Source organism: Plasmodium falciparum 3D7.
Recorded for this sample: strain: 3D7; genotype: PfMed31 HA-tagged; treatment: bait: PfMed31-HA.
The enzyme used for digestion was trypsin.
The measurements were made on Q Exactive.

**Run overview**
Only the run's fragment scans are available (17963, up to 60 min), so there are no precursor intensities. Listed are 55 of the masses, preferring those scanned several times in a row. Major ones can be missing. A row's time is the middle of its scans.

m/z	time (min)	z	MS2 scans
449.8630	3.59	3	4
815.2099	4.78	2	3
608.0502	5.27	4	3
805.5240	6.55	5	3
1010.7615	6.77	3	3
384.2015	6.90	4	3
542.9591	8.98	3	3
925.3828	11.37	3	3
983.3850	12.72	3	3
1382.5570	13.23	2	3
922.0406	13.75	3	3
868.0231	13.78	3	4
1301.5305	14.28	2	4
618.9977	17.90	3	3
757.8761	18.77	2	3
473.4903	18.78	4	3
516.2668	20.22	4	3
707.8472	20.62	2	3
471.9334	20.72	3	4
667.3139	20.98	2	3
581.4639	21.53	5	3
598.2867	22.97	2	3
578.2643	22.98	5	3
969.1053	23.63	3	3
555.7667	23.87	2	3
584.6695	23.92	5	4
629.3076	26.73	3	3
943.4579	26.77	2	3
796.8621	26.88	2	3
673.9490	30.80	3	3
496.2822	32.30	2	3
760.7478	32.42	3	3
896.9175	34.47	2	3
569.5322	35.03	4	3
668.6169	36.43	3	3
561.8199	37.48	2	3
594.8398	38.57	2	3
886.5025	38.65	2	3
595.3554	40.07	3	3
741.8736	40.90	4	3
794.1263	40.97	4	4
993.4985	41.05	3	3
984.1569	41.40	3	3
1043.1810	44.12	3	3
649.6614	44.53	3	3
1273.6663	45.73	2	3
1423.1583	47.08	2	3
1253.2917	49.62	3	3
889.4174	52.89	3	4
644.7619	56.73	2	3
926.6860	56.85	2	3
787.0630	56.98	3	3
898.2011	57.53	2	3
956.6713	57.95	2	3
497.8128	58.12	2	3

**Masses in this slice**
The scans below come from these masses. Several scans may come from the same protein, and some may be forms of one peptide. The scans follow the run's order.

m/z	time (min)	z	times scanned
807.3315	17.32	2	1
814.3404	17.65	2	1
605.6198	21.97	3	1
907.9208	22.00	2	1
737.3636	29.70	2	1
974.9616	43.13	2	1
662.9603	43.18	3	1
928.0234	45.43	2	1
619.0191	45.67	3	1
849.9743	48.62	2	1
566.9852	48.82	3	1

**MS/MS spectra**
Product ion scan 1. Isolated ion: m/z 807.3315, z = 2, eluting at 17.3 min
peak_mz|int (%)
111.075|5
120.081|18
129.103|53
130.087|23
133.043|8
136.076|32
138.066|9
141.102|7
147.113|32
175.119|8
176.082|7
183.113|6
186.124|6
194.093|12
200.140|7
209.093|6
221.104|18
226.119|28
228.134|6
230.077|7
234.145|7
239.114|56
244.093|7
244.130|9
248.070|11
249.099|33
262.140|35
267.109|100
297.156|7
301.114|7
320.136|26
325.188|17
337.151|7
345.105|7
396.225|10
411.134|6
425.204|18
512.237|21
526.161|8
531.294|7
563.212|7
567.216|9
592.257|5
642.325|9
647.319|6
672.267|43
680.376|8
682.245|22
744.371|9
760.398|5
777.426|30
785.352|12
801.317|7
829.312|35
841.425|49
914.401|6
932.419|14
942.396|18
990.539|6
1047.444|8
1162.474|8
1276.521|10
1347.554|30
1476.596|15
Interpretation: HEANDDFIC(+57.02)SYDK [99%]
Source protein: Ribosome biogenesis protein TSR1, putative (PF3D7_1451900, Q8IKV7)
Peak annotations:
120.081 → imm(F)
129.103 → y1-H2O
130.087 → y1-NH3
133.043 → imm(C(cam))
136.076 → imm(Y)
147.113 → y1
230.077 → int. ND
239.114 → a2
244.130 → y2-H2O
248.070 → int. C(+57.02)S
249.099 → b2-H2O
262.140 → y2
267.109 → b2
301.114 → int. AND
320.136 → b3-H2O
345.105 → int. NDD
411.134 → int. C(+57.02)SY
425.204 → y3
512.237 → y4
526.161 → int. C(+57.02)SYD
567.216 → b5
672.267 → y5
682.245 → b6
785.352 → y6
801.317 → a7
829.312 → b7
914.401 → y7-H2O
932.419 → y7
942.396 → b8
1047.444 → y8
1162.474 → y9
1276.521 → y10
1347.554 → y11
1476.596 → y12

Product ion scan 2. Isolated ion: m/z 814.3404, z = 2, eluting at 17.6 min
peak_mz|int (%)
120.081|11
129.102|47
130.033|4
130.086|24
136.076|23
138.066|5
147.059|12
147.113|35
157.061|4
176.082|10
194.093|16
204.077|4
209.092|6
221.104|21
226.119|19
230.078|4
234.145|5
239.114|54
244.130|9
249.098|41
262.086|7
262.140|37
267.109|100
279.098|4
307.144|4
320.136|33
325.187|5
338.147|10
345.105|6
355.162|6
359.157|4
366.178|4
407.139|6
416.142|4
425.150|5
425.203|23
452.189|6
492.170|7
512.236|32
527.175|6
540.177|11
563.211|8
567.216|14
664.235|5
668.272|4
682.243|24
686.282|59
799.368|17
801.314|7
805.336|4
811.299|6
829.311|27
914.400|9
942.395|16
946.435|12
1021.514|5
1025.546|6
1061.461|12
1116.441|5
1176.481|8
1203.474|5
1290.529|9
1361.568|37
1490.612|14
Compared with scan 1, this peptide measures about 14.02 Da heavier. Recurring here: scan 1's b5, b6, b7, b8, y1, y2, y3 and y4. Moved by the same mass: that scan's y5 to 686.282, y6 to 799.368, y7 to 946.435, y8 to 1061.461, y9 to 1176.481.
Interpretation: HEANDDFIC(+71.04)SYDK [90%]
Source protein: Ribosome biogenesis protein TSR1, putative (PF3D7_1451900, Q8IKV7)
Peak annotations:
120.081 → imm(F)
129.102 → y1-H2O
130.086 → y1-NH3
136.076 → imm(Y)
147.113 → y1
230.078 → int. ND
239.114 → a2
244.130 → y2-H2O
249.098 → b2-H2O
262.086 → int. C(+71.04)S
262.140 → y2
267.109 → b2
279.098 → int. YD
320.136 → b3-H2O
338.147 → b3
345.105 → int. NDD
407.139 → int. C(+71.04)SY-H2O
416.142 → int. ANDD
425.150 → int. C(+71.04)SY
425.203 → y3
452.189 → b4
492.170 → int. NDDF
512.236 → y4
540.177 → int. C(+71.04)SYD
567.216 → b5
664.235 → b6-H2O
668.272 → y5-H2O
682.243 → b6
686.282 → y5
799.368 → y6
801.314 → a7
805.336 → p-H2O++
811.299 → b7-H2O
829.311 → b7
914.400 → a8
942.395 → b8
946.435 → y7
1061.461 → y8
1116.441 → b9
1176.481 → y9
1203.474 → b10
1290.529 → y10
1361.568 → y11
1490.612 → y12

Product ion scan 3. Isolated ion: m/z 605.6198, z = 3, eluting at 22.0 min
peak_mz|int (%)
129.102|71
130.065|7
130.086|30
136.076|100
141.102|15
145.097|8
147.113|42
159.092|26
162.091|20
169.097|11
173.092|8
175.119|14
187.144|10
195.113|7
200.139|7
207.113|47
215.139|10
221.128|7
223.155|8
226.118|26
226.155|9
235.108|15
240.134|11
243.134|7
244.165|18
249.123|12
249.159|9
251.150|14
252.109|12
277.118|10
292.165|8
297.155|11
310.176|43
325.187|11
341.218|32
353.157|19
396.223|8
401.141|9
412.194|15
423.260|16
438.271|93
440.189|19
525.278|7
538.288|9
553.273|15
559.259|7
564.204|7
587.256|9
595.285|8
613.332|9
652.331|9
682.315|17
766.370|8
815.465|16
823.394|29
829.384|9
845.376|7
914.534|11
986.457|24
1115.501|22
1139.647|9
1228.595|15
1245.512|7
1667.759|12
Interpretation: FSTNHLEYGNNDLYK [90%]
Source protein: Ribosome biogenesis protein TSR1, putative (PF3D7_1451900, Q8IKV7)
Peak annotations:
129.102 → y1-H2O
130.086 → y1-NH3
136.076 → imm(Y)
147.113 → y1
207.113 → a2
235.108 → b2
292.165 → y2-H2O
310.176 → y2
353.157 → int. TNH
401.141 → int. GNND
423.260 → y3
440.189 → int. STNH
538.288 → y4
559.259 → a5
587.256 → b5
652.331 → y5
766.370 → y6
823.394 → y7
829.384 → b7
986.457 → y8
1115.501 → y9
1228.595 → y10
1667.759 → y14

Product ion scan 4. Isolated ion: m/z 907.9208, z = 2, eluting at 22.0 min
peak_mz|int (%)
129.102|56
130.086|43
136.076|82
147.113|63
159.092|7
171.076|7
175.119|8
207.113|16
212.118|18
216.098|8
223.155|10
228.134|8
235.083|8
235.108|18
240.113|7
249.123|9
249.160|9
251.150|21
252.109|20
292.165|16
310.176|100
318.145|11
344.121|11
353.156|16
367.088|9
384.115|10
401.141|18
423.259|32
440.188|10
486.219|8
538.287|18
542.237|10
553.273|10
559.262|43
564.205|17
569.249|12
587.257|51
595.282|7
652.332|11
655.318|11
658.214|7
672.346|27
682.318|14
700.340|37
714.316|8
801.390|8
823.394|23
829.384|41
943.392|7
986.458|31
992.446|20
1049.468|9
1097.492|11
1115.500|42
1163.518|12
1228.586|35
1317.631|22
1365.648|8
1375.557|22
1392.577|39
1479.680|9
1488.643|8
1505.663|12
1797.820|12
Same neutral mass as scan 3, in a different charge state and at about the same time. Shared peaks include that scan's y2, y3, y4, y5, y7, y8, y9 and y10.
Interpretation: FSTNHLEYGNNDLYK [99%]
Source protein: Ribosome biogenesis protein TSR1, putative (PF3D7_1451900, Q8IKV7)
Peak annotations:
129.102 → y1-H2O
130.086 → y1-NH3
136.076 → imm(Y)
147.113 → y1
207.113 → a2
216.098 → int. TN
223.155 → int. HL-CO
235.108 → b2
251.150 → int. HL
252.109 → int. NH
292.165 → y2-H2O
310.176 → y2
318.145 → b3-H2O
344.121 → int. NND
353.156 → int. TNH
401.141 → int. GNND
423.259 → y3
440.188 → int. STNH
538.287 → y4
559.262 → a5
569.249 → b5-H2O
587.257 → b5
652.332 → y5
672.346 → a6
700.340 → b6
801.390 → a7
823.394 → y7
829.384 → b7
986.458 → y8
992.446 → b8
1049.468 → b9
1097.492 → y9-H2O
1115.500 → y9
1163.518 → b10
1228.586 → y10
1365.648 → y11
1375.557 → b12-NH3
1392.577 → b12
1479.680 → y12
1488.643 → b13-NH3
1505.663 → b13

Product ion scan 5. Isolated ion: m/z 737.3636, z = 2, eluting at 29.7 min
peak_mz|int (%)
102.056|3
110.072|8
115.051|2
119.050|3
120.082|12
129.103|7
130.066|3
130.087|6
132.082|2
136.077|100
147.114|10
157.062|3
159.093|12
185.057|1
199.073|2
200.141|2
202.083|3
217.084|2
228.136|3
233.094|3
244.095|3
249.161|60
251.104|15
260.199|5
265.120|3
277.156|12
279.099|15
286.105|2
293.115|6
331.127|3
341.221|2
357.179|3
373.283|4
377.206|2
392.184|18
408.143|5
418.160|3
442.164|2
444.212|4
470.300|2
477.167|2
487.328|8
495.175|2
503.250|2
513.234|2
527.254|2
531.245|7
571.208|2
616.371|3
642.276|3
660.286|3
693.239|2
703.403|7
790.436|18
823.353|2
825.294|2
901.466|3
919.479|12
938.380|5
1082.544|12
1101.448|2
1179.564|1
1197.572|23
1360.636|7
Interpretation: IYDYESSENLIK [90%]
Source protein: Ribosome biogenesis protein TSR1, putative (PF3D7_1451900, Q8IKV7)
Peak annotations:
102.056 → imm(E)
129.103 → y1-H2O
130.087 → y1-NH3
136.077 → imm(Y)
147.114 → y1
199.073 → int. ES-H2O
200.141 → int. NL-CO
217.084 → int. ES
228.136 → int. NL
244.095 → int. EN
249.161 → a2
251.104 → int. YD-CO
260.199 → y2
265.120 → int. YE-CO
277.156 → b2
279.099 → int. YD
293.115 → int. YE
331.127 → int. SEN
341.221 → int. NLI
357.179 → int. ENL
373.283 → y3
392.184 → b3
408.143 → int. DYE
418.160 → int. SSEN
442.164 → int. YDY
444.212 → int. SENL
470.300 → y4-NH3
487.328 → y4
495.175 → int. DYES
571.208 → int. YDYE
616.371 → y5
703.403 → y6
790.436 → y7
901.466 → y8-H2O
919.479 → y8
1082.544 → y9
1101.448 → b9
1179.564 → y10-H2O
1197.572 → y10
1360.636 → y11

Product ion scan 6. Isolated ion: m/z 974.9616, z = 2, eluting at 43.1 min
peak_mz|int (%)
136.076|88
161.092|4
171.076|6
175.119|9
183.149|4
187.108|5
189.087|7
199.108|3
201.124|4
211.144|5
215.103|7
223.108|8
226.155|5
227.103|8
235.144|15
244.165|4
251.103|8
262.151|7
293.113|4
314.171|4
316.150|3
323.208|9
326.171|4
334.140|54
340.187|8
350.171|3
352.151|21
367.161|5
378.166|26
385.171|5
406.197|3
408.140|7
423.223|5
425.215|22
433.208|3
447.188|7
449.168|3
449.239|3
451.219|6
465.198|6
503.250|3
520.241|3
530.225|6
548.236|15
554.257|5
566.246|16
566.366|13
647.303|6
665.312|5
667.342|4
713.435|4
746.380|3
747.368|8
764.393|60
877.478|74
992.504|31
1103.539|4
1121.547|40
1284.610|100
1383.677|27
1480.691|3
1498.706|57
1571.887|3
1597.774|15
Interpretation: TSYVDVYEDLPLEYSR [99%]
Source protein: Ribosome biogenesis protein TSR1, putative (PF3D7_1451900, Q8IKV7)
Peak annotations:
136.076 → imm(Y)
161.092 → a2
171.076 → b2-H2O
175.119 → y1
183.149 → int. LP-CO
187.108 → int. VD-CO
189.087 → b2
211.144 → int. LP
215.103 → int. VD
223.108 → int. SY-CO
251.103 → int. SY
262.151 → y2
293.113 → int. YE
314.171 → int. VDV
326.171 → int. DLP
334.140 → b3-H2O
340.187 → int. PLE
350.171 → int. SYV
352.151 → b3
378.166 → int. YVD
406.197 → int. LEY
408.140 → int. YED
423.223 → a4
425.215 → y3
433.208 → b4-H2O
451.219 → b4
465.198 → int. SYVD
503.250 → int. PLEY
548.236 → b5-H2O
554.257 → y4
566.246 → b5
647.303 → b6-H2O
665.312 → b6
667.342 → y5
746.380 → y6-H2O
747.368 → y6-NH3
764.393 → y6
877.478 → y7
992.504 → y8
1103.539 → y9-H2O
1121.547 → y9
1284.610 → y10
1383.677 → y11
1480.691 → y12-H2O
1498.706 → y12
1597.774 → y13

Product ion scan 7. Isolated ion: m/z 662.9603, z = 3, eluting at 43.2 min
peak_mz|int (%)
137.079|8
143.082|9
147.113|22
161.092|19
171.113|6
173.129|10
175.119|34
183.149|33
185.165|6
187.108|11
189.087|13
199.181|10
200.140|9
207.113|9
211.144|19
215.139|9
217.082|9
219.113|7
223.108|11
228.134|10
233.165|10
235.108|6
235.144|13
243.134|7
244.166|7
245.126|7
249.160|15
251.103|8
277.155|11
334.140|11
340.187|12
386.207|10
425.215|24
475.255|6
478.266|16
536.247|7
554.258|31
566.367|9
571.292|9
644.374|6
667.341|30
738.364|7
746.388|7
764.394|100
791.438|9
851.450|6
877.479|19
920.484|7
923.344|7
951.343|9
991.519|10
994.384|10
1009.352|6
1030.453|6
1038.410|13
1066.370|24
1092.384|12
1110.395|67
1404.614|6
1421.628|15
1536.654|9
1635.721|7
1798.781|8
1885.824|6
Compared with scan 6, the neutral mass is about 37.95 Da heavier. Recurring here: that scan's b2, y1, y3, y4, y5, y6 and y7. Shifted by that mass: that scan's y8 to 1030.453, y11 to 1421.628, y12 to 1536.654, y13 to 1635.721.
Interpretation: TSYVDVYEDLPLEYSR + a calcium ion in place of two protons (+37.947 Da) (site open) [90%]
Source protein: Ribosome biogenesis protein TSR1, putative (PF3D7_1451900, Q8IKV7)
Peak annotations:
161.092 → a2
175.119 → y1
183.149 → int. LP-CO
189.087 → b2
211.144 → int. LP
215.139 → int. LE-CO
223.108 → int. SY-CO
243.134 → int. LE
245.126 → y2-NH3
251.103 → int. SY
334.140 → b3-H2O
340.187 → int. PLE
425.215 → y3
536.247 → y4-H2O
554.258 → y4
667.341 → y5
746.388 → y6-H2O
764.394 → y6
877.479 → y7
1030.453 → y8
1092.384 → b9-H2O
1110.395 → b9
1404.614 → y11-NH3
1421.628 → y11
1536.654 → y12
1635.721 → y13
1798.781 → y14
1885.824 → y15

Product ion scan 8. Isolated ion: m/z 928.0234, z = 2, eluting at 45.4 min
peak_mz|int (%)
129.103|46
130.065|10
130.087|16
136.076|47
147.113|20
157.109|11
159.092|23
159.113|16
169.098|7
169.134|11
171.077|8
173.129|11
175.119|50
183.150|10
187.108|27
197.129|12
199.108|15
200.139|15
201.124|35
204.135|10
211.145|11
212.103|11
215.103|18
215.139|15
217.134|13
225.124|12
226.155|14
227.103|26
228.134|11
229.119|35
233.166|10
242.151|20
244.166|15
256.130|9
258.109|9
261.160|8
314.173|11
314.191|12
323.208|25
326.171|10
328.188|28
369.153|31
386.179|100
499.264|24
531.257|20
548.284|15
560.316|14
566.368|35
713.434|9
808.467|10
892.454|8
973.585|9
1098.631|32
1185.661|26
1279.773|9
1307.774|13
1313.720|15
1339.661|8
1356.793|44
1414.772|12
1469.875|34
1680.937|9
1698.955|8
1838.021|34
Interpretation: RNDIPVIVSSLLPFER [90%]
Source protein: Ribosome biogenesis protein TSR1, putative (PF3D7_1451900, Q8IKV7)
Peak annotations:
157.109 → y1-H2O
175.119 → y1
326.171 → int. DIP
369.153 → b3-NH3
386.179 → b3
499.264 → b4
531.257 → y4-NH3
548.284 → y4
808.467 → b7
1279.773 → a12
1307.774 → b12
1356.793 → y12
1469.875 → y13
1680.937 → b15
1698.955 → y15

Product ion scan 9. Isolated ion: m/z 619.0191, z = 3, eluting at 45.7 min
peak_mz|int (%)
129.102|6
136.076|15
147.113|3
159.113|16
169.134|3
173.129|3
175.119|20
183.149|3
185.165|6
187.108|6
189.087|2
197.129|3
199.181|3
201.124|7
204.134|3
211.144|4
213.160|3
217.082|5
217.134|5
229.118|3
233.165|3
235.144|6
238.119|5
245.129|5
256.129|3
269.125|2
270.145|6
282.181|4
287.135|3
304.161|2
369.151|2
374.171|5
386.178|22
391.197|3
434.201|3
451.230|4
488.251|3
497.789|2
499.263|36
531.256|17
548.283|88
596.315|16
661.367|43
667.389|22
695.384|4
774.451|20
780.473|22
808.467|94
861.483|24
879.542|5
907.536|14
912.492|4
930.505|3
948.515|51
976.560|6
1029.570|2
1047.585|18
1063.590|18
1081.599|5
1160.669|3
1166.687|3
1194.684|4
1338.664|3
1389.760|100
The same neutral mass as scan 8, in a different charge state and at about the same time. Shared peaks include scan 8's b3, b4, b7, y1 and y4.
Interpretation: RNDIPVIVSSLLPFER [99%]
Source protein: Ribosome biogenesis protein TSR1, putative (PF3D7_1451900, Q8IKV7)
Peak annotations:
159.113 → int. VS-CO
169.134 → int. PV-CO
173.129 → int. SL-CO
175.119 → y1
183.149 → int. IP-CO
185.165 → int. VI-CO
187.108 → int. VS
197.129 → int. PV
201.124 → int. SL
211.144 → int. IP
213.160 → int. VI
217.134 → int. PF-CO
229.118 → int. DI
245.129 → int. PF
287.135 → y2-NH3
304.161 → y2
369.151 → b3-NH3
374.171 → int. PFE
386.178 → b3
434.201 → y3-NH3
451.230 → y3
497.789 → b9++
499.263 → b4
531.256 → y4-NH3
548.283 → y4
596.315 → b5
661.367 → y5
667.389 → a6
695.384 → b6
774.451 → y6
780.473 → a7
808.467 → b7
861.483 → y7
879.542 → a8
907.536 → b8
930.505 → y8-H2O
948.515 → y8
976.560 → b9-H2O
1029.570 → y9-H2O
1047.585 → y9
1063.590 → b10-H2O
1081.599 → b10
1160.669 → y10
1166.687 → a11
1194.684 → b11

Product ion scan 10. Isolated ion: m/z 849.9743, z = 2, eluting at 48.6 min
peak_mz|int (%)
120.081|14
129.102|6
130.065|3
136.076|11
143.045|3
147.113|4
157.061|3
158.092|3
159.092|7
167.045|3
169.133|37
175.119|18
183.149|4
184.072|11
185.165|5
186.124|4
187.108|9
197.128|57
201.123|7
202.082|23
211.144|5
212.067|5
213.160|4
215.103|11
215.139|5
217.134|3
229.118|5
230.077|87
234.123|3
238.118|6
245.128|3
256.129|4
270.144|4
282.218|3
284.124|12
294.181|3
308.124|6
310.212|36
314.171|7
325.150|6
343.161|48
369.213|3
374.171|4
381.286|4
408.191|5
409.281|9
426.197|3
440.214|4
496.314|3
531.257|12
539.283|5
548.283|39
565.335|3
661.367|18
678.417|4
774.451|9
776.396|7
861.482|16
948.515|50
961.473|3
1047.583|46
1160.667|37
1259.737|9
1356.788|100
Relative to scan 8, the neutral mass is about 156.10 Da lighter. The peaks in common include scan 8's y1, y4 and y12. Moved by the same mass: scan 8's b3 to 230.077 (b2 here), b4 to 343.161 (b3 here).
Interpretation: NDIPVIVSSLLPFER [99%]
Source protein: Ribosome biogenesis protein TSR1, putative (PF3D7_1451900, Q8IKV7)
Peak annotations:
120.081 → imm(F)
158.092 → y1-NH3
169.133 → int. PV-CO
175.119 → y1
183.149 → int. IP-CO
185.165 → int. VI-CO
187.108 → int. VS
197.128 → int. PV
201.123 → int. SL
202.082 → a2
211.144 → int. IP
212.067 → b2-H2O
213.160 → int. VI
217.134 → int. PF-CO
229.118 → int. DI
230.077 → b2
245.128 → int. PF
310.212 → int. IPV
325.150 → b3-H2O
343.161 → b3
374.171 → int. PFE
409.281 → int. PVIV
440.214 → b4
496.314 → int. PVIVS
531.257 → y4-NH3
539.283 → b5
548.283 → y4
661.367 → y5
774.451 → y6
861.482 → y7
948.515 → y8
1047.583 → y9
1160.667 → y10
1259.737 → y11
1356.788 → y12

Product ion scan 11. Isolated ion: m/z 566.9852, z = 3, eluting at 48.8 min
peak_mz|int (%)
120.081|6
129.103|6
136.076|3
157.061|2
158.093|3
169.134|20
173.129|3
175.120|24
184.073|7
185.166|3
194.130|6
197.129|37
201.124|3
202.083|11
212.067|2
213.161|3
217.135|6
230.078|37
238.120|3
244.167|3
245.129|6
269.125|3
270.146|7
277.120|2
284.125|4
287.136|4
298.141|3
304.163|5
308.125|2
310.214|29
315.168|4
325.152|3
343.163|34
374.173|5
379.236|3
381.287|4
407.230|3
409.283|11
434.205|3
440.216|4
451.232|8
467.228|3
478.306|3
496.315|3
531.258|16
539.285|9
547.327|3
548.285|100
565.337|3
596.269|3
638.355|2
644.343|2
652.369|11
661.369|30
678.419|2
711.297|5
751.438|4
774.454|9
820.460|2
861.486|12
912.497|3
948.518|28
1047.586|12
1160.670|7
Same neutral mass as scan 10, at another charge and at about the same time. The peaks in common include that scan's y1, y4, y5, y6, y7, y8, y9 and y10.
Interpretation: NDIPVIVSSLLPFER [99%]
Source protein: Ribosome biogenesis protein TSR1, putative (PF3D7_1451900, Q8IKV7)
Peak annotations:
120.081 → imm(F)
158.093 → y1-NH3
169.134 → int. PV-CO
173.129 → int. SL-CO
175.120 → y1
185.166 → int. VI-CO
197.129 → int. PV
201.124 → int. SL
202.083 → a2
212.067 → b2-H2O
213.161 → int. VI
217.135 → int. PF-CO
230.078 → b2
245.129 → int. PF
277.120 → int. FE
287.136 → y2-NH3
304.163 → y2
310.214 → int. IPV
315.168 → a3
325.152 → b3-H2O
343.163 → b3
374.173 → int. PFE
409.283 → int. PVIV
434.205 → y3-NH3
440.216 → b4
451.232 → y3
496.315 → int. PVIVS
531.258 → y4-NH3
539.285 → b5
548.285 → y4
644.343 → y5-NH3
652.369 → b6
661.369 → y5
751.438 → b7
774.454 → y6
820.460 → b8-H2O
861.486 → y7
948.518 → y8
1047.586 → y9
1160.670 → y10

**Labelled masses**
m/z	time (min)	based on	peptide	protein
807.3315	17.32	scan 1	HEANDDFIC(+57.02)SYDK	Ribosome biogenesis protein TSR1, putative (Q8IKV7)
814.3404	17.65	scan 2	HEANDDFIC(+71.04)SYDK	Ribosome biogenesis protein TSR1, putative (Q8IKV7)
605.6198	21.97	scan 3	FSTNHLEYGNNDLYK	Ribosome biogenesis protein TSR1, putative (Q8IKV7)
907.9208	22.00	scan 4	FSTNHLEYGNNDLYK	Ribosome biogenesis protein TSR1, putative (Q8IKV7)
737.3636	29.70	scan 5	IYDYESSENLIK	Ribosome biogenesis protein TSR1, putative (Q8IKV7)
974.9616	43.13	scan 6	TSYVDVYEDLPLEYSR	Ribosome biogenesis protein TSR1, putative (Q8IKV7)
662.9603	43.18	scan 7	TSYVDVYEDLPLEYSR with a calcium ion in place of two protons (+37.947 Da); the site is not settled	Ribosome biogenesis protein TSR1, putative (Q8IKV7)
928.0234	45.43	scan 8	RNDIPVIVSSLLPFER	Ribosome biogenesis protein TSR1, putative (Q8IKV7)
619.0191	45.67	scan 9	RNDIPVIVSSLLPFER	Ribosome biogenesis protein TSR1, putative (Q8IKV7)
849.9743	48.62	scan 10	NDIPVIVSSLLPFER	Ribosome biogenesis protein TSR1, putative (Q8IKV7)
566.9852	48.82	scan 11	NDIPVIVSSLLPFER	Ribosome biogenesis protein TSR1, putative (Q8IKV7)

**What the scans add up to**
- Scans 1, 2, 3, 4, 5, 6, 7, 8, 9, 10 and 11: 6 peptides of Ribosome biogenesis protein TSR1, putative (PF3D7_1451900, Q8IKV7). These scans cover residues 503-515, 557-571, 642-669 and 711-726 of its 1029 residues.